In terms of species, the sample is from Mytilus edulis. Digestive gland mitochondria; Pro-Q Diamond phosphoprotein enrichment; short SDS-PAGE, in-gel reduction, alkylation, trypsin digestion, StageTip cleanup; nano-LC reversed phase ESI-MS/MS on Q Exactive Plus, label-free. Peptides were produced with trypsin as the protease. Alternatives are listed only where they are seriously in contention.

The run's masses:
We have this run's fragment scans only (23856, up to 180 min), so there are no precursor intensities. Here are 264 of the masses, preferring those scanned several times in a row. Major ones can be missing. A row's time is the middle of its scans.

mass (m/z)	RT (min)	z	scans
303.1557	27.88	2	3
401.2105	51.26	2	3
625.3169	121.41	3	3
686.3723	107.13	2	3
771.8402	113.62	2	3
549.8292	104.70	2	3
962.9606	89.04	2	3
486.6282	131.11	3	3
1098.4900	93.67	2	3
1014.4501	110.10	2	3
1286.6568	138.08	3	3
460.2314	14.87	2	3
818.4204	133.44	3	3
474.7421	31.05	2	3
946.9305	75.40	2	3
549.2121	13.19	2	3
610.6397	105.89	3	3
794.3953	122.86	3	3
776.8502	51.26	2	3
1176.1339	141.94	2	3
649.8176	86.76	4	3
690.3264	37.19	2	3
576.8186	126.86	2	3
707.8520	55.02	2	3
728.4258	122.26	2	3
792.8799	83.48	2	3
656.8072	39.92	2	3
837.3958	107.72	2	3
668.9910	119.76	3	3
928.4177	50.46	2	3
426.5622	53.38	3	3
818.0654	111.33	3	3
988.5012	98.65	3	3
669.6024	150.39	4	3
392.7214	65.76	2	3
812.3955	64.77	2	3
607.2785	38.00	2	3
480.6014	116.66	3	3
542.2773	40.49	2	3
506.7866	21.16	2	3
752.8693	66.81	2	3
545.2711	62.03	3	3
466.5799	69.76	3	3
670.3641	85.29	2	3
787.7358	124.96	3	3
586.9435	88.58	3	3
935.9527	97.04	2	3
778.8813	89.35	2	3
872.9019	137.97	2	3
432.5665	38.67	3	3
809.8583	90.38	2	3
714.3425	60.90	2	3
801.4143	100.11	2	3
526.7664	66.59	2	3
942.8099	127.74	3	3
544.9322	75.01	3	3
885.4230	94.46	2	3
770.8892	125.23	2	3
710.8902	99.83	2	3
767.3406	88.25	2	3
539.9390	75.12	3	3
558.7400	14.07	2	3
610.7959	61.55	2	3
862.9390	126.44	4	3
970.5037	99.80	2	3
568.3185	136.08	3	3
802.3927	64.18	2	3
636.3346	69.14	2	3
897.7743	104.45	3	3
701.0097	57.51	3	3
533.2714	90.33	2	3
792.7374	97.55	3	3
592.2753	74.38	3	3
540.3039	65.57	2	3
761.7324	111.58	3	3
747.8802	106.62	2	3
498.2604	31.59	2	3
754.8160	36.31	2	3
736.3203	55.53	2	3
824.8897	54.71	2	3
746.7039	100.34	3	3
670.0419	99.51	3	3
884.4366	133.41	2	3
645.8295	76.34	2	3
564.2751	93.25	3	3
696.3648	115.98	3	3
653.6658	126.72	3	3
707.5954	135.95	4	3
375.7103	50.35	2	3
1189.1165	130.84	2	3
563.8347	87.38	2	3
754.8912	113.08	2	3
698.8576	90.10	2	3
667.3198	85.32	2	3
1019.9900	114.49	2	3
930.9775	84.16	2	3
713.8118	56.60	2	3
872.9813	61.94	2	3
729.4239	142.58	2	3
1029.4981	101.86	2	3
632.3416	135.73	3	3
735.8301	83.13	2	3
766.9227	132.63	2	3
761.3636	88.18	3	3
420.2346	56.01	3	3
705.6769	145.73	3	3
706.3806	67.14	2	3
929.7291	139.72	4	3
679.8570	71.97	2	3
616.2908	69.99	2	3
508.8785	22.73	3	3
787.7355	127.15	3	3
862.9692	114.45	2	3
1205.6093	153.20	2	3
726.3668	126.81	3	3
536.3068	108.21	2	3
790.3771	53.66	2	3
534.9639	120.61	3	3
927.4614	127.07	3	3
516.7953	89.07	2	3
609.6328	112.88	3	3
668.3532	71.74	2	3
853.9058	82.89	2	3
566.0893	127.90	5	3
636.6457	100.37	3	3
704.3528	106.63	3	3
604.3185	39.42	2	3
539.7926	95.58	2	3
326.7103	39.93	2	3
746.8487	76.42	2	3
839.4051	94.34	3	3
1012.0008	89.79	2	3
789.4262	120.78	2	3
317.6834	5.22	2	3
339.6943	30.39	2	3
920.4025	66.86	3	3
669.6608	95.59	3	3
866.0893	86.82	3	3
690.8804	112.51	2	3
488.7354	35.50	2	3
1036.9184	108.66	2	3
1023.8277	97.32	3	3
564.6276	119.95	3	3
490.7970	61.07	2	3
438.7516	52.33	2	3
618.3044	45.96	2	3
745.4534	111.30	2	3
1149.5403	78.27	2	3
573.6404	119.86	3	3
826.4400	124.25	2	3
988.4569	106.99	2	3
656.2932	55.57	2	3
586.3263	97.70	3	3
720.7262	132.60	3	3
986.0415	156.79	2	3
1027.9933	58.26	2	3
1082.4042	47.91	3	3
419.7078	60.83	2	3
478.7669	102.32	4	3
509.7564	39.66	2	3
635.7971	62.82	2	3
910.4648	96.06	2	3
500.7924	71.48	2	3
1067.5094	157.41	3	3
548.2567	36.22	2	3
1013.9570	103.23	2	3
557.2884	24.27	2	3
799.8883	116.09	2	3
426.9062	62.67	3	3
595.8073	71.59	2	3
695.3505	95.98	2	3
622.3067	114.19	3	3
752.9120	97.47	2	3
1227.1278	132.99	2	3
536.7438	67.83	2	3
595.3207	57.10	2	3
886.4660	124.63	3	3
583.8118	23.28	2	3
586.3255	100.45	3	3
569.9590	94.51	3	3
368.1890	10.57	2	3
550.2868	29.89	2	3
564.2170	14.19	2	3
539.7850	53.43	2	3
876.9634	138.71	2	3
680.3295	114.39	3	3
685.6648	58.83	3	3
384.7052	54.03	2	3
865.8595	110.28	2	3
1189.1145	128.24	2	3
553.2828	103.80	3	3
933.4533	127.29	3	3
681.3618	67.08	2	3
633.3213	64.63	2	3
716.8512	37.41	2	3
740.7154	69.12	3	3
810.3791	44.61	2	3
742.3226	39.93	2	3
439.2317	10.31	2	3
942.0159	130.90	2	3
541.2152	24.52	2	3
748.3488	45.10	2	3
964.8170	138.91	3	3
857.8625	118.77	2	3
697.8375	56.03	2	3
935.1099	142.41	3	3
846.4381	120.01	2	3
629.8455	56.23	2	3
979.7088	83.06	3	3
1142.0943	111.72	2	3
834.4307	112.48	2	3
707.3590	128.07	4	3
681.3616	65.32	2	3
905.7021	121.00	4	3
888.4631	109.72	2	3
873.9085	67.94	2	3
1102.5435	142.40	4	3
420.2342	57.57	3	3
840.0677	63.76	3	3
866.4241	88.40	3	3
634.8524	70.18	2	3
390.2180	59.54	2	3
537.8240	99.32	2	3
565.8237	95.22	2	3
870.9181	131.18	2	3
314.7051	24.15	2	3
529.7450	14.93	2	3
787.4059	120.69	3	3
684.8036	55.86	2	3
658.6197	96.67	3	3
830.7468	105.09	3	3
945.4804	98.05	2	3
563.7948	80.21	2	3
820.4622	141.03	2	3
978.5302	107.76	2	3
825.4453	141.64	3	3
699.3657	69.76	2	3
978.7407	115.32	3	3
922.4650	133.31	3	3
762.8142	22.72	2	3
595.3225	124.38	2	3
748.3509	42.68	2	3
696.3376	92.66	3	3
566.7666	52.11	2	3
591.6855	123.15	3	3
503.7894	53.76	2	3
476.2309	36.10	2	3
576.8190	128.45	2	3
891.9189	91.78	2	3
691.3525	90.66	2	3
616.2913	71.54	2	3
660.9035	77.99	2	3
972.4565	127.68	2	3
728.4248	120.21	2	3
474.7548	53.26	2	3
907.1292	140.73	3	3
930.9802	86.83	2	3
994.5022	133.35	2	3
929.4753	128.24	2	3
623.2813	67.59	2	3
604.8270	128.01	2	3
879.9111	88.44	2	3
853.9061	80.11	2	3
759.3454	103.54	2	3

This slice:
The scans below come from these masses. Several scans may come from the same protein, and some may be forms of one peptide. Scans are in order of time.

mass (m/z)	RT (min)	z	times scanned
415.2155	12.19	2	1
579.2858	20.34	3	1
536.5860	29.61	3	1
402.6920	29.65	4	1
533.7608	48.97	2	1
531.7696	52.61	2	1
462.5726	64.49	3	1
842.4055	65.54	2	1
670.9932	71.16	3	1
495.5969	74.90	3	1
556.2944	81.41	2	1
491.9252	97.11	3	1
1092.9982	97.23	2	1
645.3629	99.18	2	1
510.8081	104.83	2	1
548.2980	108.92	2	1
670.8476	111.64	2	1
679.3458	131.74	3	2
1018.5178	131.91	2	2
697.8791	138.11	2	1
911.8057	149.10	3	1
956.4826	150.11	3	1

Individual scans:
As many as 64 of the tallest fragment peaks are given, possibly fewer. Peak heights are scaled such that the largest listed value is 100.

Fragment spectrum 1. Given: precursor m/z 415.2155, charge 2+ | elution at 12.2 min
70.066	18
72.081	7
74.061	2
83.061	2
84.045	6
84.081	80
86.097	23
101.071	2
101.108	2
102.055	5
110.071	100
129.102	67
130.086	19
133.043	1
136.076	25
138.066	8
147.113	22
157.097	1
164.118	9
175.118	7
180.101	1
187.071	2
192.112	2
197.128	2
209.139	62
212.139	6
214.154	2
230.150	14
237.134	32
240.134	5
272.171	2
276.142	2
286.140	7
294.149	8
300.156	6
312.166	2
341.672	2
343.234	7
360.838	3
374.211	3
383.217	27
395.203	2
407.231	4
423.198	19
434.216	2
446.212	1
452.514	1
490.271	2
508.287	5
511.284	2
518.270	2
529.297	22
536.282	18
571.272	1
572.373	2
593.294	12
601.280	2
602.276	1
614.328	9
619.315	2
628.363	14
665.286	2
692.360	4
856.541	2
Top candidate: HVGELM(+15.99)K
Assignment confidence: near certain
Assignments:
70.066	18	?
72.081	7	imm V
74.061	2	?
83.061	2	?
84.045	6	imm E-H2O
84.081	80	imm K-NH3
86.097	23	imm L/I
101.071	2	?
101.108	2	imm K
102.055	5	imm E
110.071	100	imm H
129.102	67	y1-H2O
130.086	19	y1-NH3
133.043	1	?
136.076	25	?
138.066	8	?
147.113	22	y1
157.097	1	int(VG)
164.118	9	?
175.118	7	?
180.101	1	?
187.071	2	int(GE)
192.112	2	?
197.128	2	?
209.139	62	a2
212.139	6	?
214.154	2	?
230.150	14	y2-CH4SO
237.134	32	b2
240.134	5	?
272.171	2	?
276.142	2	b3-H2O
286.140	7	int(VGE)
294.149	8	y2
300.156	6	int(GEL)
312.166	2	?
341.672	2	?
343.234	7	y3-CH4SO
360.838	3	?
374.211	3	?
383.217	27	parent-CH4SO(2+)
395.203	2	a4
407.231	4	y3
423.198	19	b4
434.216	2	?
446.212	1	?
452.514	1	?
490.271	2	?
508.287	5	a5
511.284	2	?
518.270	2	b5-H2O
529.297	22	y5-CH4SO
536.282	18	b5
571.272	1	?
572.373	2	?
593.294	12	y5
601.280	2	?
602.276	1	?
614.328	9	?
619.315	2	b6-CH4SO
628.363	14	y6-CH4SO
665.286	2	?
692.360	4	y6
856.541	2	?

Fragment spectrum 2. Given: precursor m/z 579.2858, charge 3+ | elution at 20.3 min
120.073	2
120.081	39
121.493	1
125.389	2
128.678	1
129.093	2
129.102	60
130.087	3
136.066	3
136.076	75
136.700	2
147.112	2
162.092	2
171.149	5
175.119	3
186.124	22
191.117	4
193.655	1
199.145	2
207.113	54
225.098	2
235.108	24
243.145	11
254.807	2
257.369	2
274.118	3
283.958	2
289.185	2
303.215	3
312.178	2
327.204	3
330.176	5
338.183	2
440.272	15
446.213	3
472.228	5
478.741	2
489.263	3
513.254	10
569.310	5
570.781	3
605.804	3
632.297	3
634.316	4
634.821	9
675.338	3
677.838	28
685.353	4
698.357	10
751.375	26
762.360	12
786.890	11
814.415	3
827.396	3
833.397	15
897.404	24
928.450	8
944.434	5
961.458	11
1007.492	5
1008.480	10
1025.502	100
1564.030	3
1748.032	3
Top candidate: YAFSGGKPTEEEHRK
Assignment confidence: near certain
Assignments:
120.073	2	?
120.081	39	imm F
121.493	1	?
125.389	2	?
128.678	1	?
129.093	2	?
129.102	60	y1-H2O
130.087	3	y1-NH3
136.066	3	?
136.076	75	imm Y
136.700	2	?
147.112	2	y1
162.092	2	?
171.149	5	?
175.119	3	?
186.124	22	int(GK)
191.117	4	?
193.655	1	?
199.145	2	?
207.113	54	a2
225.098	2	?
235.108	24	b2
243.145	11	int(GGK)
254.807	2	?
257.369	2	?
274.118	3	?
283.958	2	?
289.185	2	?
303.215	3	y2
312.178	2	?
327.204	3	int(KPT)
330.176	5	int(SGGK)
338.183	2	?
440.272	15	y3
446.213	3	b9-H2O(2+)
472.228	5	?
478.741	2	?
489.263	3	?
513.254	10	y8(2+)
569.310	5	y4
570.781	3	?
605.804	3	y10(2+)
632.297	3	?
634.316	4	y11(2+)
634.821	9	?
675.338	3	?
677.838	28	y12(2+)
685.353	4	?
698.357	10	y5
751.375	26	y13(2+)
762.360	12	?
786.890	11	y14(2+)
814.415	3	?
827.396	3	y6
833.397	15	?
897.404	24	?
928.450	8	y7
944.434	5	?
961.458	11	?
1007.492	5	y8-H2O
1008.480	10	y8-NH3
1025.502	100	y8
1564.030	3	?
1748.032	3	?

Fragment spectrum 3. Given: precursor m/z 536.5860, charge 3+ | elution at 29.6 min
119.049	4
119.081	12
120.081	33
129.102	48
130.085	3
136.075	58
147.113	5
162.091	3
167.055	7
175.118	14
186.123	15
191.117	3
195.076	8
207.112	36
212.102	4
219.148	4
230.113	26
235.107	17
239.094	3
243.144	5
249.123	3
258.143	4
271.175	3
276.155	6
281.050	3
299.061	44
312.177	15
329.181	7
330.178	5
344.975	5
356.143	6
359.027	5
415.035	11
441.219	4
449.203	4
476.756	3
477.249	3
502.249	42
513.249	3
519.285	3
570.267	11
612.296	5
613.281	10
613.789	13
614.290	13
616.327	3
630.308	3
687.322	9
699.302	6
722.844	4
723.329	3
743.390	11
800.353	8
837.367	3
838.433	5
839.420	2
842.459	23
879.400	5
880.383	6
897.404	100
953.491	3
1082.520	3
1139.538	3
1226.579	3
Compared with scan 2, this peptide measures about 128.10 Da lighter. Recurring here: that scan's b2. Shifted by that mass: scan 2's y2 to 175.118 (y1 here), y3 to 312.177 (y2 here), y4 to 441.219 (y3 here), y5 to 570.267 (y4 here), y6 to 699.302 (y5 here).
Top candidate: YAFSGGKPTEEEHR
Assignment confidence: near certain
Assignments:
119.049	4	?
119.081	12	?
120.081	33	imm F
129.102	48	?
130.085	3	?
136.075	58	imm Y
147.113	5	?
162.091	3	?
167.055	7	?
175.118	14	y1
186.123	15	int(GK)
191.117	3	?
195.076	8	?
207.112	36	a2
212.102	4	?
219.148	4	?
230.113	26	?
235.107	17	b2
239.094	3	?
243.144	5	int(GGK)
249.123	3	?
258.143	4	?
271.175	3	?
276.155	6	?
281.050	3	?
299.061	44	?
312.177	15	y2
329.181	7	?
330.178	5	int(SGGK)
344.975	5	?
356.143	6	?
359.027	5	?
415.035	11	?
441.219	4	y3
449.203	4	y7(2+)
476.756	3	?
477.249	3	?
502.249	42	?
513.249	3	y8(2+)
519.285	3	?
570.267	11	y4
612.296	5	?
613.281	10	?
613.789	13	y11(2+)
614.290	13	y11(2+) M+1
616.327	3	?
630.308	3	?
687.322	9	y12(2+)
699.302	6	y5
722.844	4	y13(2+)
723.329	3	?
743.390	11	?
800.353	8	y6
837.367	3	?
838.433	5	?
839.420	2	?
842.459	23	?
879.400	5	y7-H2O
880.383	6	y7-NH3
897.404	100	y7
953.491	3	?
1082.520	3	y9
1139.538	3	y10
1226.579	3	y11

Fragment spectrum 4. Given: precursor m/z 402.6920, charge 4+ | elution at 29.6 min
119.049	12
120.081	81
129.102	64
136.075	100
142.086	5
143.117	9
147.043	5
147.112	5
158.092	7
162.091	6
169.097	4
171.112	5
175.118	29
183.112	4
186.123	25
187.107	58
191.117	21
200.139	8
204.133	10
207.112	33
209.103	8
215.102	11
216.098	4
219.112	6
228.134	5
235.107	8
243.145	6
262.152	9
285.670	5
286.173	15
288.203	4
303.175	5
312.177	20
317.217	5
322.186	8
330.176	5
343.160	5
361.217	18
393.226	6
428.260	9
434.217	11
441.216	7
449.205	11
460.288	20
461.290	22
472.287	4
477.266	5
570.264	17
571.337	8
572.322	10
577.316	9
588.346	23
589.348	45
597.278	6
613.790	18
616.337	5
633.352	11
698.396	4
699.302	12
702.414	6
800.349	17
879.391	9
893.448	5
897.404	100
The same neutral mass as scan 3, at another charge and at about the same time. The peaks in common include scan 3's y2, y3, y4, y5, y6, y7, y7(2+) and y11(2+).
Top candidate: YAFSGGKPTEEEHR
Assignment confidence: near certain
Assignments:
119.049	12	?
120.081	81	imm F
129.102	64	?
136.075	100	imm Y
142.086	5	?
143.117	9	?
147.043	5	?
147.112	5	?
158.092	7	y1-NH3
162.091	6	?
169.097	4	?
171.112	5	?
175.118	29	y1
183.112	4	?
186.123	25	int(GK)
187.107	58	?
191.117	21	int(AF-CO)
200.139	8	?
204.133	10	?
207.112	33	a2
209.103	8	?
215.102	11	?
216.098	4	?
219.112	6	int(AF)
228.134	5	?
235.107	8	b2
243.145	6	int(GGK)
262.152	9	?
285.670	5	?
286.173	15	?
288.203	4	?
303.175	5	?
312.177	20	y2
317.217	5	?
322.186	8	?
330.176	5	int(SGGK)
343.160	5	?
361.217	18	?
393.226	6	?
428.260	9	?
434.217	11	?
441.216	7	y3
449.205	11	y7(2+)
460.288	20	?
461.290	22	?
472.287	4	?
477.266	5	?
570.264	17	y4
571.337	8	?
572.322	10	?
577.316	9	?
588.346	23	?
589.348	45	?
597.278	6	?
613.790	18	y11(2+)
616.337	5	?
633.352	11	?
698.396	4	?
699.302	12	y5
702.414	6	?
800.349	17	y6
879.391	9	y7-H2O
893.448	5	?
897.404	100	y7

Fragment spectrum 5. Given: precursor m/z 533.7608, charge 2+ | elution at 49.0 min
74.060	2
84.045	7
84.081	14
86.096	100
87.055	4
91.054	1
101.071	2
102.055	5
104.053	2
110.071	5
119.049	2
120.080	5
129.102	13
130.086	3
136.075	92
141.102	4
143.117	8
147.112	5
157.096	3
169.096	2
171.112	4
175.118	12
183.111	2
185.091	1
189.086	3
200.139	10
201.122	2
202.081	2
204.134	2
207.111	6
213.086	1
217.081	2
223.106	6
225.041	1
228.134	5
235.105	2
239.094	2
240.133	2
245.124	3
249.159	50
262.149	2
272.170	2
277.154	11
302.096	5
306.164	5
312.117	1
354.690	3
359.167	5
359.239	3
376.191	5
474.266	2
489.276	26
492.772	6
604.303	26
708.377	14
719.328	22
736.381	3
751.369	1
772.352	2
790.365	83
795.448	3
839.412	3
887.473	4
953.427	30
Top candidate: IYADDLNSR
Assignment confidence: near certain
Assignments:
74.060	2	?
84.045	7	?
84.081	14	?
86.096	100	imm L/I
87.055	4	imm N
91.054	1	?
101.071	2	?
102.055	5	?
104.053	2	?
110.071	5	?
119.049	2	?
120.080	5	?
129.102	13	?
130.086	3	?
136.075	92	imm Y
141.102	4	?
143.117	8	?
147.112	5	?
157.096	3	?
169.096	2	?
171.112	4	?
175.118	12	y1
183.111	2	?
185.091	1	?
189.086	3	?
200.139	10	int(LN-CO)
201.122	2	?
202.081	2	int(NS)
204.134	2	?
207.111	6	int(YA-CO)
213.086	1	?
217.081	2	?
223.106	6	?
225.041	1	?
228.134	5	int(LN)
235.105	2	int(YA)
239.094	2	?
240.133	2	?
245.124	3	y2-NH3
249.159	50	a2
262.149	2	y2
272.170	2	?
277.154	11	b2
302.096	5	int(ADD)
306.164	5	?
312.117	1	?
354.690	3	?
359.167	5	y3-NH3
359.239	3	?
376.191	5	y3
474.266	2	?
489.276	26	y4
492.772	6	?
604.303	26	y5
708.377	14	?
719.328	22	y6
736.381	3	?
751.369	1	?
772.352	2	y7-H2O
790.365	83	y7
795.448	3	?
839.412	3	?
887.473	4	?
953.427	30	y8

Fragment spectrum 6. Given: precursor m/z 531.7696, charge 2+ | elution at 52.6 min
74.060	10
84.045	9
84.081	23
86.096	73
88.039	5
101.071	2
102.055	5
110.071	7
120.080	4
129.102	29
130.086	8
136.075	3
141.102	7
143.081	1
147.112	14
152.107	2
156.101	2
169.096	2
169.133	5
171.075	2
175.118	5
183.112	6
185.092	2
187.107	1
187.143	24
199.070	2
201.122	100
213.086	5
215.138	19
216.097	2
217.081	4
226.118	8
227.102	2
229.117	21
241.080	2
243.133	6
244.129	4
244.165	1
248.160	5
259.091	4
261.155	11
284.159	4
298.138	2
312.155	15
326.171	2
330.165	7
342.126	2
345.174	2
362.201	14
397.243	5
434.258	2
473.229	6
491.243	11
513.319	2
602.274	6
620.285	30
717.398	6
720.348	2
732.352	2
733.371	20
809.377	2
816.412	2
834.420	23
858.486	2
Top candidate: DLTIEETNK
Assignment confidence: near certain
Assignments:
74.060	10	imm T
84.045	9	imm E-H2O
84.081	23	imm K-NH3
86.096	73	imm L/I
88.039	5	a1
101.071	2	?
102.055	5	imm E
110.071	7	?
120.080	4	?
129.102	29	y1-H2O
130.086	8	y1-NH3
136.075	3	?
141.102	7	?
143.081	1	?
147.112	14	y1
152.107	2	?
156.101	2	?
169.096	2	?
169.133	5	?
171.075	2	?
175.118	5	?
183.112	6	?
185.092	2	?
187.107	1	?
187.143	24	int(LT-CO)
199.070	2	?
201.122	100	a2
213.086	5	?
215.138	19	int(LT)
216.097	2	int(TN)
217.081	4	?
226.118	8	?
227.102	2	?
229.117	21	b2
241.080	2	int(EE-H2O)
243.133	6	int(IE)
244.129	4	y2-NH3
244.165	1	?
248.160	5	?
259.091	4	int(EE)
261.155	11	y2
284.159	4	?
298.138	2	?
312.155	15	b3-H2O
326.171	2	?
330.165	7	b3
342.126	2	?
345.174	2	y3-NH3
362.201	14	y3
397.243	5	?
434.258	2	?
473.229	6	y4-H2O
491.243	11	y4
513.319	2	?
602.274	6	y5-H2O
620.285	30	y5
717.398	6	?
720.348	2	?
732.352	2	?
733.371	20	y6
809.377	2	?
816.412	2	y7-H2O
834.420	23	y7
858.486	2	?

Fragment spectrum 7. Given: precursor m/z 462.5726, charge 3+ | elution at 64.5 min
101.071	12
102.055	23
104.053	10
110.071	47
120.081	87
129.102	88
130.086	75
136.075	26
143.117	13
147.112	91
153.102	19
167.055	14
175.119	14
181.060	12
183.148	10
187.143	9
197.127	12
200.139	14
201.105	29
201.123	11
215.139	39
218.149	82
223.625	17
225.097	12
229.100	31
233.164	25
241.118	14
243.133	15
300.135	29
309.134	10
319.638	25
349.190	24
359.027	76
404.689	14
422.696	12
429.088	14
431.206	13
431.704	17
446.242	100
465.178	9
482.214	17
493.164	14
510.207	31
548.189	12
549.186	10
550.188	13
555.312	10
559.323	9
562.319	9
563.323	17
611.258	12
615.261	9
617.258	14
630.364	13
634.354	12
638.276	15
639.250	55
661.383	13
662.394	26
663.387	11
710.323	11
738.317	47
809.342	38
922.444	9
Top candidate: QNFHEVALPMAK isolated at M+1
Assignment confidence: very likely
Assignments:
101.071	12	a1
102.055	23	imm E
104.053	10	imm M
110.071	47	imm H
120.081	87	imm F
129.102	88	y1-H2O
130.086	75	y1-NH3
136.075	26	?
143.117	13	?
147.112	91	y1
153.102	19	?
167.055	14	?
175.119	14	?
181.060	12	?
183.148	10	?
187.143	9	?
197.127	12	?
200.139	14	y2-H2O
201.105	29	int(PM-CO)
201.123	11	y2-NH3
215.139	39	?
218.149	82	y2
223.625	17	y4(2+)
225.097	12	b2-H2O
229.100	31	int(PM)
233.164	25	?
241.118	14	?
243.133	15	?
300.135	29	int(PMA)
309.134	10	?
319.638	25	b5-H2O(2+)
349.190	24	y3
359.027	76	?
404.689	14	b7-H2O(2+)
422.696	12	?
429.088	14	?
431.206	13	?
431.704	17	?
446.242	100	y4
465.178	9	?
482.214	17	?
493.164	14	?
510.207	31	b4-NH3
548.189	12	?
549.186	10	?
550.188	13	?
555.312	10	?
559.323	9	y5
562.319	9	?
563.323	17	?
611.258	12	?
615.261	9	?
617.258	14	?
630.364	13	y6
634.354	12	?
638.276	15	?
639.250	55	b5-NH3
661.383	13	?
662.394	26	?
663.387	11	?
710.323	11	?
738.317	47	b6-NH3
809.342	38	?
922.444	9	b8-NH3

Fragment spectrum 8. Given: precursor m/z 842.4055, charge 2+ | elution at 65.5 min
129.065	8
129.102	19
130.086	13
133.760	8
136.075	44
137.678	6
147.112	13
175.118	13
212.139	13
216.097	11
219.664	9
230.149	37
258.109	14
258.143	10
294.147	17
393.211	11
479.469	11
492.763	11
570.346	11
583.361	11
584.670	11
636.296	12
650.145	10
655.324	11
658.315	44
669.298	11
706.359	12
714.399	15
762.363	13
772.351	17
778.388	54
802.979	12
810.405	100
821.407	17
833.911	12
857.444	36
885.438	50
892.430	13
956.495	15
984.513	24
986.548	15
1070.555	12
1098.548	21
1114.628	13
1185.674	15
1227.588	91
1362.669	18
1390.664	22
Top candidate: RADVTDNLVNEYM(+15.99)K
Assignment confidence: near certain
Assignments:
129.065	8	?
129.102	19	y1-H2O
130.086	13	y1-NH3
133.760	8	?
136.075	44	imm Y
137.678	6	?
147.112	13	y1
175.118	13	?
212.139	13	?
216.097	11	?
219.664	9	?
230.149	37	y2-CH4SO
258.109	14	?
258.143	10	?
294.147	17	y2
393.211	11	y3-CH4SO
479.469	11	?
492.763	11	b9(2+)
570.346	11	?
583.361	11	?
584.670	11	?
636.296	12	y5-CH4SO
650.145	10	?
655.324	11	?
658.315	44	b6
669.298	11	?
706.359	12	?
714.399	15	?
762.363	13	?
772.351	17	b7
778.388	54	?
802.979	12	?
810.405	100	parent-CH4SO(2+)
821.407	17	?
833.911	12	?
857.444	36	a8
885.438	50	b8
892.430	13	?
956.495	15	?
984.513	24	b9
986.548	15	?
1070.555	12	a10
1098.548	21	b10
1114.628	13	?
1185.674	15	?
1227.588	91	b11
1362.669	18	a12
1390.664	22	b12

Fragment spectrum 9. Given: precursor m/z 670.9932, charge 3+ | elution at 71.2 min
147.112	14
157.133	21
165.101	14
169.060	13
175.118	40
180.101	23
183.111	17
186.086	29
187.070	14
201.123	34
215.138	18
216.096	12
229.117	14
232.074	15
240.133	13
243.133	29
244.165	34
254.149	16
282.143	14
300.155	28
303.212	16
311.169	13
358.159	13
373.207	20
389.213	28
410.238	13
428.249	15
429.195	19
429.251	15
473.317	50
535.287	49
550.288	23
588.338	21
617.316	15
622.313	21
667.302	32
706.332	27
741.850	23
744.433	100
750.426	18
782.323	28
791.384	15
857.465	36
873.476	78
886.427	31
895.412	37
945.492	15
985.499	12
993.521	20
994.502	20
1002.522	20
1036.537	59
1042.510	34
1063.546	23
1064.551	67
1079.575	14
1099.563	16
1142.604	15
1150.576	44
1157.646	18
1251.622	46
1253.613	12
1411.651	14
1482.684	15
Top candidate: ADIEVAC(+57.02)TNYEGVDAVKR isolated at M+1
Assignment confidence: near certain
Assignments:
147.112	14	?
157.133	21	?
165.101	14	?
169.060	13	b2-H2O
175.118	40	y1
180.101	23	?
183.111	17	?
186.086	29	?
187.070	14	b2
201.123	34	?
215.138	18	?
216.096	12	?
229.117	14	?
232.074	15	?
240.133	13	?
243.133	29	?
244.165	34	?
254.149	16	?
282.143	14	b3-H2O
300.155	28	b3
303.212	16	y2
311.169	13	?
358.159	13	int(DIE)
373.207	20	?
389.213	28	?
410.238	13	?
428.249	15	?
429.195	19	b4
429.251	15	?
473.317	50	y4
535.287	49	?
550.288	23	?
588.338	21	y5
617.316	15	y11-H2O(2+)
622.313	21	?
667.302	32	?
706.332	27	y12(2+)
741.850	23	y13(2+)
744.433	100	y7
750.426	18	?
782.323	28	?
791.384	15	y14(2+)
857.465	36	?
873.476	78	y8
886.427	31	?
895.412	37	?
945.492	15	?
985.499	12	?
993.521	20	?
994.502	20	?
1002.522	20	?
1036.537	59	y9
1042.510	34	?
1063.546	23	?
1064.551	67	?
1079.575	14	?
1099.563	16	?
1142.604	15	?
1150.576	44	y10
1157.646	18	?
1251.622	46	y11
1253.613	12	?
1411.651	14	y12
1482.684	15	y13

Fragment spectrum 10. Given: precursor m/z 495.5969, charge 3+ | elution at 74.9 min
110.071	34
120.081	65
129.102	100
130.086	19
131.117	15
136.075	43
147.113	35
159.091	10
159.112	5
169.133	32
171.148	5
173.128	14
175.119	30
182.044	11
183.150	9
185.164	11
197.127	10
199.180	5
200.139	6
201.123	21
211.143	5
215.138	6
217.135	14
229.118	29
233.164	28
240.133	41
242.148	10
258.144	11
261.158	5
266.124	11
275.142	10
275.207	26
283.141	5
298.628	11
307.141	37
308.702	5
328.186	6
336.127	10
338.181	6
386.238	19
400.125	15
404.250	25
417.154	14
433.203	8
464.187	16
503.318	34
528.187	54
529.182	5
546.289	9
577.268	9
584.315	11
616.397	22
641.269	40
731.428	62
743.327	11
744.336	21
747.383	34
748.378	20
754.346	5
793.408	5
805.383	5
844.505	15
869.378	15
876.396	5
Top candidate: DM(+15.99)HQILDLVEKK
Assignment confidence: near certain
Assignments:
110.071	34	imm H
120.081	65	?
129.102	100	y1-H2O
130.086	19	y1-NH3
131.117	15	?
136.075	43	?
147.113	35	y1
159.091	10	?
159.112	5	?
169.133	32	?
171.148	5	?
173.128	14	?
175.119	30	?
182.044	11	?
183.150	9	?
185.164	11	?
197.127	10	?
199.180	5	?
200.139	6	?
201.123	21	?
211.143	5	?
215.138	6	?
217.135	14	?
229.118	29	?
233.164	28	?
240.133	41	?
242.148	10	?
258.144	11	?
261.158	5	?
266.124	11	?
275.142	10	?
275.207	26	y2
283.141	5	?
298.628	11	?
307.141	37	?
308.702	5	y5(2+)
328.186	6	int(DLV)
336.127	10	b3-CH4SO
338.181	6	?
386.238	19	y3-H2O
400.125	15	b3
404.250	25	y3
417.154	14	?
433.203	8	?
464.187	16	b4-CH4SO
503.318	34	y4
528.187	54	b4
529.182	5	?
546.289	9	?
577.268	9	b5-CH4SO
584.315	11	?
616.397	22	y5
641.269	40	b5
731.428	62	y6
743.327	11	?
744.336	21	?
747.383	34	?
748.378	20	?
754.346	5	b6
793.408	5	?
805.383	5	b7-CH4SO
844.505	15	y7
869.378	15	b7
876.396	5	?

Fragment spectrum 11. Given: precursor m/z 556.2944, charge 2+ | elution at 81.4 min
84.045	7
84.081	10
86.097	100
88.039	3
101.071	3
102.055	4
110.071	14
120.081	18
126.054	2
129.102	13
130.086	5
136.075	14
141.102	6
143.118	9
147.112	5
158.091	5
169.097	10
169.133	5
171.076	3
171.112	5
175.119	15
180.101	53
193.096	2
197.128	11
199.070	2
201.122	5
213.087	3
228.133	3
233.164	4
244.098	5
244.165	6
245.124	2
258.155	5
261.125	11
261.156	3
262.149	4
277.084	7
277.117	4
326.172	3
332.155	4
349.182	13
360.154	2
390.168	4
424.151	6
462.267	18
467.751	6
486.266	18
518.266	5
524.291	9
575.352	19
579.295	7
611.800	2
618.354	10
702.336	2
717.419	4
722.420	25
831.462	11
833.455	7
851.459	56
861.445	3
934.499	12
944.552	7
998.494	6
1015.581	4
Top candidate: IM(+15.99)EFLLSSR
Assignment confidence: near certain
Assignments:
84.045	7	imm E-H2O
84.081	10	?
86.097	100	imm L/I
88.039	3	?
101.071	3	?
102.055	4	imm E
110.071	14	?
120.081	18	imm F
126.054	2	?
129.102	13	?
130.086	5	?
136.075	14	?
141.102	6	?
143.118	9	?
147.112	5	?
158.091	5	y1-NH3
169.097	10	?
169.133	5	?
171.076	3	?
171.112	5	?
175.119	15	y1
180.101	53	?
193.096	2	?
197.128	11	b2-CH4SO
199.070	2	?
201.122	5	int(LS)
213.087	3	?
228.133	3	?
233.164	4	?
244.098	5	?
244.165	6	?
245.124	2	y2-NH3
258.155	5	?
261.125	11	b2
261.156	3	?
262.149	4	y2
277.084	7	int(M(+15.99)E)
277.117	4	int(EF)
326.172	3	b3-CH4SO
332.155	4	y3-NH3
349.182	13	y3
360.154	2	?
390.168	4	b3
424.151	6	int(M(+15.99)EF)
462.267	18	y4
467.751	6	?
486.266	18	?
518.266	5	?
524.291	9	parent-CH4SO(2+)
575.352	19	y5
579.295	7	?
611.800	2	?
618.354	10	?
702.336	2	?
717.419	4	?
722.420	25	y6
831.462	11	?
833.455	7	y7-H2O
851.459	56	y7
861.445	3	?
934.499	12	y8-CH4SO
944.552	7	?
998.494	6	y8
1015.581	4	?

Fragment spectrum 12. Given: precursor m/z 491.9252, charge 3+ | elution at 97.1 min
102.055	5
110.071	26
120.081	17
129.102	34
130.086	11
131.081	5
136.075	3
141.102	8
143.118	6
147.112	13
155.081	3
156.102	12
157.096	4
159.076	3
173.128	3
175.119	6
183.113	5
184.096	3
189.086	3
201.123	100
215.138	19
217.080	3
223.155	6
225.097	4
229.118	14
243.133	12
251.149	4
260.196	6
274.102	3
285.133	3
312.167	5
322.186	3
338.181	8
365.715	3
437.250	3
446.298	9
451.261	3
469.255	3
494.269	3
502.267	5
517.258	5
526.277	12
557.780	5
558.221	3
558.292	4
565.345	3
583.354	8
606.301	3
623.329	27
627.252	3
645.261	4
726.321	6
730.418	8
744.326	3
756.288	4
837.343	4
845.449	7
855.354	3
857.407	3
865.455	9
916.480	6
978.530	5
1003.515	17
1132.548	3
Top candidate: DIIESADFHSVLK
Assignment confidence: near certain
Assignments:
102.055	5	imm E
110.071	26	imm H
120.081	17	imm F
129.102	34	y1-H2O
130.086	11	y1-NH3
131.081	5	int(SA-CO)
136.075	3	?
141.102	8	?
143.118	6	?
147.112	13	y1
155.081	3	?
156.102	12	?
157.096	4	?
159.076	3	int(SA)
173.128	3	?
175.119	6	?
183.113	5	?
184.096	3	?
189.086	3	int(ES-CO)
201.123	100	a2
215.138	19	y4-NH3(2+)
217.080	3	int(ES)
223.155	6	?
225.097	4	int(HS)
229.118	14	b2
243.133	12	int(IE)
251.149	4	?
260.196	6	y2
274.102	3	int(SAD)
285.133	3	int(FH)
312.167	5	?
322.186	3	?
338.181	8	?
365.715	3	y6(2+)
437.250	3	int(HSVL)
446.298	9	y4
451.261	3	?
469.255	3	?
494.269	3	?
502.267	5	y9(2+)
517.258	5	?
526.277	12	?
557.780	5	y10-H2O(2+)
558.221	3	?
558.292	4	?
565.345	3	y5-H2O
583.354	8	y5
606.301	3	?
623.329	27	y11(2+)
627.252	3	?
645.261	4	?
726.321	6	b7-H2O
730.418	8	y6
744.326	3	b7
756.288	4	?
837.343	4	?
845.449	7	y7
855.354	3	?
857.407	3	?
865.455	9	?
916.480	6	y8
978.530	5	?
1003.515	17	y9
1132.548	3	y10

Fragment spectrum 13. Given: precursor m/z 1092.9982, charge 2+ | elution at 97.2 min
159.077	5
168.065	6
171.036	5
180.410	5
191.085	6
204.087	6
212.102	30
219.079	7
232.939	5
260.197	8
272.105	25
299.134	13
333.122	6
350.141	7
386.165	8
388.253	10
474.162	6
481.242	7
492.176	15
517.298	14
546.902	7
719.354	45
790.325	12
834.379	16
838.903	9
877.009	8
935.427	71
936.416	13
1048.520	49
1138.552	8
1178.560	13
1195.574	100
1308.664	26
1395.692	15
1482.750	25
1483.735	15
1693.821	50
Top candidate: MSASDPNSSIFLTDSDEQIK
Assignment confidence: near certain
Assignments:
159.077	5	int(SA)
168.065	6	?
171.036	5	?
180.410	5	?
191.085	6	a2
204.087	6	?
212.102	30	int(PN)
219.079	7	b2
232.939	5	?
260.197	8	y2
272.105	25	b3-H2O
299.134	13	int(PNS)
333.122	6	?
350.141	7	?
386.165	8	int(PNSS)
388.253	10	y3
474.162	6	b5-H2O
481.242	7	?
492.176	15	b5
517.298	14	y4
546.902	7	?
719.354	45	y6
790.325	12	?
834.379	16	y7
838.903	9	y15-NH3(2+)
877.009	8	?
935.427	71	y8
936.416	13	?
1048.520	49	y9
1138.552	8	?
1178.560	13	y10-NH3
1195.574	100	y10
1308.664	26	y11
1395.692	15	y12
1482.750	25	y13
1483.735	15	?
1693.821	50	y15

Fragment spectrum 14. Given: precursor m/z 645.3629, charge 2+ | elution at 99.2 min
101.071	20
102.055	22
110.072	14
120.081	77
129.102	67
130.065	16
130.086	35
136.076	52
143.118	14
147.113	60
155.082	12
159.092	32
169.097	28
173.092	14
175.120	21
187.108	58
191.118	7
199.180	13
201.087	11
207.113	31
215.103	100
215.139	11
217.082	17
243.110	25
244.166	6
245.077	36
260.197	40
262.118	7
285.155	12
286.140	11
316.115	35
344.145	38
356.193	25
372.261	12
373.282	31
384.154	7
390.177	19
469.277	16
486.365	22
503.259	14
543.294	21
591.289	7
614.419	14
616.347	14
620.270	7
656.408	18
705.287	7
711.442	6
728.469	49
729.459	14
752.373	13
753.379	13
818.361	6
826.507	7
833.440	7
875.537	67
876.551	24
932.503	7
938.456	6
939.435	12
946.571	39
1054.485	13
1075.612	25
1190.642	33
Top candidate: VDEAFNQLLIK
Assignment confidence: very likely
Assignments:
101.071	20	imm Q
102.055	22	imm E
110.072	14	?
120.081	77	imm F
129.102	67	y1-H2O
130.065	16	?
130.086	35	y1-NH3
136.076	52	?
143.118	14	?
147.113	60	y1
155.082	12	?
159.092	32	?
169.097	28	?
173.092	14	int(EA-CO)
175.120	21	?
187.108	58	a2
191.118	7	?
199.180	13	?
201.087	11	int(EA)
207.113	31	?
215.103	100	b2
215.139	11	?
217.082	17	int(DE-CO)
243.110	25	int(NQ)
244.166	6	?
245.077	36	int(DE)
260.197	40	y2
262.118	7	int(FN)
285.155	12	?
286.140	11	?
316.115	35	int(DEA)
344.145	38	b3
356.193	25	int(NQL)
372.261	12	?
373.282	31	y3
384.154	7	?
390.177	19	int(FNQ)
469.277	16	int(NQLL)
486.365	22	y4
503.259	14	int(FNQL)
543.294	21	?
591.289	7	?
614.419	14	y5
616.347	14	?
620.270	7	?
656.408	18	?
705.287	7	?
711.442	6	y6-NH3
728.469	49	y6
729.459	14	?
752.373	13	?
753.379	13	?
818.361	6	?
826.507	7	?
833.440	7	?
875.537	67	y7
876.551	24	?
932.503	7	?
938.456	6	?
939.435	12	?
946.571	39	y8
1054.485	13	?
1075.612	25	y9
1190.642	33	y10

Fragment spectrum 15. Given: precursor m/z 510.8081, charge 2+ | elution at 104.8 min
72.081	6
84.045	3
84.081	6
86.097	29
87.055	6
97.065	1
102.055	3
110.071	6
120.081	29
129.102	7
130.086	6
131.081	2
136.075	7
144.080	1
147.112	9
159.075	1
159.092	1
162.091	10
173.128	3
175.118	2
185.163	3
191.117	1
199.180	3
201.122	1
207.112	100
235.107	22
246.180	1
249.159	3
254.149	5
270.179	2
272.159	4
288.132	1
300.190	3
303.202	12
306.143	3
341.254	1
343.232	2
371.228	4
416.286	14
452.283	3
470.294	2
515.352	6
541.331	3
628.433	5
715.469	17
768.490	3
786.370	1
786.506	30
Top candidate: SFASLVLGVK
Assignment confidence: near certain
Assignments:
72.081	6	imm V
84.045	3	?
84.081	6	imm K-NH3
86.097	29	imm L/I
87.055	6	?
97.065	1	?
102.055	3	?
110.071	6	?
120.081	29	imm F
129.102	7	y1-H2O
130.086	6	y1-NH3
131.081	2	int(AS-CO)
136.075	7	?
144.080	1	?
147.112	9	y1
159.075	1	int(AS)
159.092	1	?
162.091	10	?
173.128	3	int(SL-CO)
175.118	2	?
185.163	3	?
191.117	1	?
199.180	3	?
201.122	1	int(SL)
207.112	100	a2
235.107	22	b2
246.180	1	y2
249.159	3	?
254.149	5	int(ASL-H2O)
270.179	2	int(VLG)
272.159	4	int(ASL)
288.132	1	b3-H2O
300.190	3	int(SLV)
303.202	12	y3
306.143	3	b3
341.254	1	?
343.232	2	?
371.228	4	int(ASLV)
416.286	14	y4
452.283	3	?
470.294	2	?
515.352	6	y5
541.331	3	?
628.433	5	y6
715.469	17	y7
768.490	3	y8-H2O
786.370	1	?
786.506	30	y8

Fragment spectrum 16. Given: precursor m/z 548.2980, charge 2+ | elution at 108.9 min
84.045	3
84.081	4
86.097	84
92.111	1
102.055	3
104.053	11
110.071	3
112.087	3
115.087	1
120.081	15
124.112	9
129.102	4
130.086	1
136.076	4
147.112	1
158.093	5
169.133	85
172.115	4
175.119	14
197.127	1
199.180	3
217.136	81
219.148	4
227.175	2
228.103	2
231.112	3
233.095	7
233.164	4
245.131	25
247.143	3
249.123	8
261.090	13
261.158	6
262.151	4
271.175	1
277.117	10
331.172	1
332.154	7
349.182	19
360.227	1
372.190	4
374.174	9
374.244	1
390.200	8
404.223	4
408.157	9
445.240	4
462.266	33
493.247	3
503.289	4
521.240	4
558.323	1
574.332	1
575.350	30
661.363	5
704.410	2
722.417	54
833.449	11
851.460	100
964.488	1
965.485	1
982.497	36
Relative to scan 11, the neutral mass is about 15.99 Da lighter. Recurring here: scan 11's y1, y2, y3, y4, y5, y6 and y7. Moved by the same mass: scan 11's b2 to 245.131, b3 to 374.174, y8 to 982.497.
Top candidate: IMEFLLSSR
Assignment confidence: near certain
Assignments:
84.045	3	imm E-H2O
84.081	4	?
86.097	84	imm L/I
92.111	1	?
102.055	3	imm E
104.053	11	imm M
110.071	3	?
112.087	3	imm R-NH3
115.087	1	?
120.081	15	imm F
124.112	9	?
129.102	4	?
130.086	1	?
136.076	4	?
147.112	1	?
158.093	5	y1-NH3
169.133	85	?
172.115	4	?
175.119	14	y1
197.127	1	?
199.180	3	int(LL-CO)
217.136	81	a2
219.148	4	?
227.175	2	int(LL)
228.103	2	?
231.112	3	?
233.095	7	int(ME-CO)
233.164	4	int(FL-CO)
245.131	25	b2
247.143	3	?
249.123	8	int(EF-CO)
261.090	13	int(ME)
261.158	6	int(FL)
262.151	4	y2
271.175	1	?
277.117	10	int(EF)
331.172	1	y3-H2O
332.154	7	y3-NH3
349.182	19	y3
360.227	1	?
372.190	4	int(EFL-H2O)
374.174	9	b3
374.244	1	int(FLL)
390.200	8	int(EFL)
404.223	4	?
408.157	9	int(MEF)
445.240	4	y4-NH3
462.266	33	y4
493.247	3	a4
503.289	4	int(EFLL)
521.240	4	b4
558.323	1	y5-NH3
574.332	1	?
575.350	30	y5
661.363	5	?
704.410	2	y6-H2O
722.417	54	y6
833.449	11	y7-H2O
851.460	100	y7
964.488	1	y8-H2O
965.485	1	?
982.497	36	y8

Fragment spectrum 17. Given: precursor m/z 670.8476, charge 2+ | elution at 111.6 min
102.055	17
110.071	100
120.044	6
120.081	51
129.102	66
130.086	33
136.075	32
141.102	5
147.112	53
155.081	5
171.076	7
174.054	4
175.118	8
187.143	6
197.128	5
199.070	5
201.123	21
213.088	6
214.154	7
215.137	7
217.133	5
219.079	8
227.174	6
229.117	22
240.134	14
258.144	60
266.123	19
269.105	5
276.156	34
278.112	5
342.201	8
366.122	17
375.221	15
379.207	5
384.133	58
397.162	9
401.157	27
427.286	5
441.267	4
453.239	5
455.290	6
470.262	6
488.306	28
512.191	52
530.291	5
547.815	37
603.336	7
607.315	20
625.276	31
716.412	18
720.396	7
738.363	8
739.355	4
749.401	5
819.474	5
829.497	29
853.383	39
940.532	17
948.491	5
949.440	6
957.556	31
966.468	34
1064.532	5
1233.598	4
Top candidate: DMHQILDLVEK
Assignment confidence: near certain
Assignments:
102.055	17	imm E
110.071	100	imm H
120.044	6	?
120.081	51	?
129.102	66	y1-H2O
130.086	33	y1-NH3
136.075	32	?
141.102	5	?
147.112	53	y1
155.081	5	?
171.076	7	?
174.054	4	?
175.118	8	?
187.143	6	?
197.128	5	?
199.070	5	?
201.123	21	int(LD-CO)
213.088	6	?
214.154	7	?
215.137	7	?
217.133	5	?
219.079	8	a2
227.174	6	int(IL)
229.117	22	int(LD)
240.134	14	?
258.144	60	y2-H2O
266.123	19	int(HQ)
269.105	5	int(MH)
276.156	34	y2
278.112	5	?
342.201	8	int(ILD)
366.122	17	b3-H2O
375.221	15	y3
379.207	5	int(HQI)
384.133	58	b3
397.162	9	int(MHQ)
401.157	27	?
427.286	5	?
441.267	4	int(LDLV)
453.239	5	?
455.290	6	?
470.262	6	int(QILD)
488.306	28	y4
512.191	52	b4
530.291	5	?
547.815	37	y9(2+)
603.336	7	y5
607.315	20	?
625.276	31	b5
716.412	18	y6
720.396	7	?
738.363	8	b6
739.355	4	?
749.401	5	?
819.474	5	?
829.497	29	y7
853.383	39	b7
940.532	17	y8-NH3
948.491	5	?
949.440	6	b8-NH3
957.556	31	y8
966.468	34	b8
1064.532	5	?
1233.598	4	?

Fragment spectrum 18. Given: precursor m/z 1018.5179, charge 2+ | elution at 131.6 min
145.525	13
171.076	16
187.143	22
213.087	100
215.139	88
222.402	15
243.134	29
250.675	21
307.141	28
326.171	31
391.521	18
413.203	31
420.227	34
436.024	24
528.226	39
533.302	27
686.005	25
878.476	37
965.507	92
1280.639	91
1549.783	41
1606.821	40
Top candidate: IETSPDISDLSPTFILC(+57.02)K
Assignment confidence: very likely
Assignments:
145.525	13	?
171.076	16	?
187.143	22	?
213.087	100	int(PD)
215.139	88	a2
222.402	15	?
243.134	29	b2
250.675	21	?
307.141	28	y2
326.171	31	b3-H2O
391.521	18	?
413.203	31	b4-H2O
420.227	34	y3
436.024	24	?
528.226	39	int(PDISD)
533.302	27	y4
686.005	25	?
878.476	37	y7
965.507	92	y8
1280.639	91	y11
1549.783	41	?
1606.821	40	?

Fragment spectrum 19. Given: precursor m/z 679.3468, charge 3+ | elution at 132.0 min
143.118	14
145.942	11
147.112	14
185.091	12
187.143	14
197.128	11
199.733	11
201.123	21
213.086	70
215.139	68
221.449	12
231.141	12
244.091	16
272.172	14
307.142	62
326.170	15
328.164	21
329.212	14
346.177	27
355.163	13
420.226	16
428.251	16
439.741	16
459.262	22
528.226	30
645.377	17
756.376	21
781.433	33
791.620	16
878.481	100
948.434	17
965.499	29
The same neutral mass as scan 18, in a different charge state and at about the same time. The peaks in common include that scan's y2, y3, y7 and y8.
Top candidate: IETSPDISDLSPTFILC(+57.02)K
Assignment confidence: very likely
Next best: ITESPDISDLSPTFILC(+57.02)K (long shot)
Assignments for the first candidate:
143.118	14	?
145.942	11	?
147.112	14	y1
185.091	12	int(SP)
187.143	14	?
197.128	11	?
199.733	11	?
201.123	21	int(IS)
213.086	70	int(PD)
215.139	68	a2
221.449	12	?
231.141	12	?
244.091	16	?
272.172	14	?
307.142	62	y2
326.170	15	b3-H2O
328.164	21	int(PTF-H2O)
329.212	14	?
346.177	27	int(PTF)
355.163	13	?
420.226	16	y3
428.251	16	?
439.741	16	y7(2+)
459.262	22	int(PTFI)
528.226	30	int(PDISD)
645.377	17	?
756.376	21	b7
781.433	33	y6
791.620	16	?
878.481	100	y7
948.434	17	?
965.499	29	y8

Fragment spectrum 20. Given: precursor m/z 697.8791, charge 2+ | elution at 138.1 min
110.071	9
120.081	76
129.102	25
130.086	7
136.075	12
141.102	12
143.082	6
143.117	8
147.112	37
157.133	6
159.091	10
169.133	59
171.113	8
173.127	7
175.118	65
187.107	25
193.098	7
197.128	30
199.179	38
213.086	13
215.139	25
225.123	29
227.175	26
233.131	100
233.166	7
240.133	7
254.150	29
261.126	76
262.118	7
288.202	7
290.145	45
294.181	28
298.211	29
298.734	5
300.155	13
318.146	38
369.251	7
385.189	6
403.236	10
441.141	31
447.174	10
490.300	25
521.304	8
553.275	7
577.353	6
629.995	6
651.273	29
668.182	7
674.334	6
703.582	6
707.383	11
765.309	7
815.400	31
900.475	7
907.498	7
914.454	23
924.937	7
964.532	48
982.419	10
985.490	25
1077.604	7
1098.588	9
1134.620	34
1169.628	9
Top candidate: M(+15.99)LGIGSLWNFIK
Assignment confidence: near certain
Assignments:
110.071	9	?
120.081	76	imm F
129.102	25	y1-H2O
130.086	7	y1-NH3
136.075	12	?
141.102	12	?
143.082	6	?
143.117	8	?
147.112	37	y1
157.133	6	?
159.091	10	imm W
169.133	59	?
171.113	8	?
173.127	7	?
175.118	65	?
187.107	25	?
193.098	7	?
197.128	30	b2-CH4SO
199.179	38	?
213.086	13	?
215.139	25	?
225.123	29	?
227.175	26	?
233.131	100	a2
233.166	7	?
240.133	7	?
254.150	29	b3-CH4SO
261.126	76	b2
262.118	7	?
288.202	7	?
290.145	45	?
294.181	28	?
298.211	29	?
298.734	5	?
300.155	13	?
318.146	38	b3
369.251	7	?
385.189	6	?
403.236	10	?
441.141	31	?
447.174	10	?
490.300	25	?
521.304	8	y4
553.275	7	?
577.353	6	?
629.995	6	?
651.273	29	?
668.182	7	?
674.334	6	?
703.582	6	?
707.383	11	y5
765.309	7	?
815.400	31	?
900.475	7	?
907.498	7	y7
914.454	23	?
924.937	7	?
964.532	48	?
982.419	10	?
985.490	25	?
1077.604	7	y9
1098.588	9	?
1134.620	34	y10
1169.628	9	?

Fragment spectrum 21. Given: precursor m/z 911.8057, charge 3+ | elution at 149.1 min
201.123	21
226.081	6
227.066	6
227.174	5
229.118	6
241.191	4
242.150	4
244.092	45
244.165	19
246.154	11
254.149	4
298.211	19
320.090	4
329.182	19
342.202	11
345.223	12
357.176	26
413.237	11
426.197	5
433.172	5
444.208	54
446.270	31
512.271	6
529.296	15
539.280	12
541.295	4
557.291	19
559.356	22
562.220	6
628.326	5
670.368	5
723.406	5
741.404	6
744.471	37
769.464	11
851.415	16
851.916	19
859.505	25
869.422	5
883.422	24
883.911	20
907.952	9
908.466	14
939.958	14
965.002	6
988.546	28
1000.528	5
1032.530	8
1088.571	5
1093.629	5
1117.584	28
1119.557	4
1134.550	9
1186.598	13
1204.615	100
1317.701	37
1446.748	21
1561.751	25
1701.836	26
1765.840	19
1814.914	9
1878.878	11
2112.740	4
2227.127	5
Top candidate: unassigned

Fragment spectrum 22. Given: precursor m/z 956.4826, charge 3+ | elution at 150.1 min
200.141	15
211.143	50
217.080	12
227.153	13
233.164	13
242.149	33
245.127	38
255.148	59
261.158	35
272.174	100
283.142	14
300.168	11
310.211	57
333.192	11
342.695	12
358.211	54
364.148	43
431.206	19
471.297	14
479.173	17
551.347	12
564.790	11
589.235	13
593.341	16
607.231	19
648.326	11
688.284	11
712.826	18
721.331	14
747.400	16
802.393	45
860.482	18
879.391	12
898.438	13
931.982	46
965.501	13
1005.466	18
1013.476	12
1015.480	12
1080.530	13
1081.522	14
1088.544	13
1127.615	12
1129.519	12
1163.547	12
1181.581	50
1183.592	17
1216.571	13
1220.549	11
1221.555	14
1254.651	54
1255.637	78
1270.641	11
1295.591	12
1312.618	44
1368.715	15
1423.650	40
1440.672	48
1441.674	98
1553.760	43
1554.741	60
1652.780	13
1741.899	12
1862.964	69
Top candidate: WLQDTFDVPLVIQMTDDEKFLWK
Assignment confidence: very likely
Assignments:
200.141	15	?
211.143	50	?
217.080	12	?
227.153	13	?
233.164	13	?
242.149	33	?
245.127	38	?
255.148	59	?
261.158	35	?
272.174	100	a2
283.142	14	?
300.168	11	b2
310.211	57	int(VPL)
333.192	11	y2
342.695	12	?
358.211	54	?
364.148	43	int(DTF)
431.206	19	?
471.297	14	?
479.173	17	int(DTFD)
551.347	12	?
564.790	11	?
589.235	13	?
593.341	16	y4
607.231	19	?
648.326	11	?
688.284	11	?
712.826	18	?
721.331	14	?
747.400	16	?
802.393	45	?
860.482	18	?
879.391	12	?
898.438	13	?
931.982	46	y15(2+)
965.501	13	y7
1005.466	18	b8
1013.476	12	?
1015.480	12	?
1080.530	13	y8
1081.522	14	?
1088.544	13	?
1127.615	12	?
1129.519	12	b19-NH3(2+)
1163.547	12	?
1181.581	50	y9
1183.592	17	?
1216.571	13	?
1220.549	11	?
1221.555	14	?
1254.651	54	?
1255.637	78	?
1270.641	11	?
1295.591	12	y10-NH3
1312.618	44	y10
1368.715	15	?
1423.650	40	y11-NH3
1440.672	48	y11
1441.674	98	?
1553.760	43	y12
1554.741	60	?
1652.780	13	?
1741.899	12	?
1862.964	69	y15

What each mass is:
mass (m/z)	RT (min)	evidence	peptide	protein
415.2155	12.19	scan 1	HVGELM(+15.99)K	Eukaryotic translation initiation factor 2 subunit 1 (A0A8S3TTB9)
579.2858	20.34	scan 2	YAFSGGKPTEEEHRK	Tryptophan--tRNA ligase, cytoplasmic (A0A8S3PQD7)
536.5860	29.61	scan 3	YAFSGGKPTEEEHR	Tryptophan--tRNA ligase, cytoplasmic (A0A8S3PQD7)
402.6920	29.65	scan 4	YAFSGGKPTEEEHR	Tryptophan--tRNA ligase, cytoplasmic (A0A8S3PQD7)
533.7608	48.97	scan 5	IYADDLNSR	TMED7 (A0A8S3UCD7)
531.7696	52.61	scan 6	DLTIEETNK	Tryptophan--tRNA ligase, cytoplasmic (A0A8S3PQD7)
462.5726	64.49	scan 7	QNFHEVALPMAK isolated at M+1	Peroxisomal biogenesis factor 3 (A0A8S3QI41)
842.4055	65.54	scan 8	RADVTDNLVNEYM(+15.99)K	Tryptophan--tRNA ligase, cytoplasmic (A0A8S3PQD7)
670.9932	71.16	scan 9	ADIEVAC(+57.02)TNYEGVDAVKR isolated at M+1	Eukaryotic translation initiation factor 2 subunit 1 (A0A8S3TTB9)
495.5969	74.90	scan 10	DM(+15.99)HQILDLVEKK	Tryptophan--tRNA ligase, cytoplasmic (A0A8S3PQD7)
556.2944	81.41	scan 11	IM(+15.99)EFLLSSR	AQP4 (A0A8S3TND3)
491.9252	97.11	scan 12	DIIESADFHSVLK	Peroxisomal biogenesis factor 3 (A0A8S3QI41)
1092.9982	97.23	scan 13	MSASDPNSSIFLTDSDEQIK	Tryptophan--tRNA ligase, cytoplasmic (A0A8S3PQD7)
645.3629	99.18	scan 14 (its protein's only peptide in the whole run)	VDEAFNQLLIK	Uncharacterized protein (A0A8S3T7F4) (rests on one peptide)
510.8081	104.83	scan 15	SFASLVLGVK	Mitochondria-eating protein (A0A8S3TW84)
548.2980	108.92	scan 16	IMEFLLSSR	AQP4 (A0A8S3TND3)
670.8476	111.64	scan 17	DMHQILDLVEK	Tryptophan--tRNA ligase, cytoplasmic (A0A8S3PQD7)
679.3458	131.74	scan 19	IETSPDISDLSPTFILC(+57.02)K	Peroxisomal biogenesis factor 3 (A0A8S3QI41)
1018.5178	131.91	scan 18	IETSPDISDLSPTFILC(+57.02)K	Peroxisomal biogenesis factor 3 (A0A8S3QI41)
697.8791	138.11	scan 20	M(+15.99)LGIGSLWNFIK	Peroxisomal biogenesis factor 3 (A0A8S3QI41)
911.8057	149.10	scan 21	unknown	-
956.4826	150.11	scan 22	WLQDTFDVPLVIQMTDDEKFLWK	Tryptophan--tRNA ligase, cytoplasmic (A0A8S3PQD7)

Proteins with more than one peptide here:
- Scans 1 and 9: 2 peptides of Eukaryotic translation initiation factor 2 subunit 1 (MEDL_47404, A0A8S3TTB9). These scans cover residues 94-100 and 172-189 of its 309 residues.
- Scans 2, 3, 4, 6, 8, 10, 13, 17 and 22: 8 peptides of Tryptophan--tRNA ligase, cytoplasmic (MEDL_639, A0A8S3PQD7). These scans cover residues 81-92, 121-152, 289-308, 314-328 and 388-401 of its 409 residues.
- Scans 7, 12, 18, 19 and 20: 4 peptides of Peroxisomal biogenesis factor 3 (MEDL_11337, A0A8S3QI41). These scans cover residues 1-12, 219-236, 262-274 and 302-313 of its 364 residues.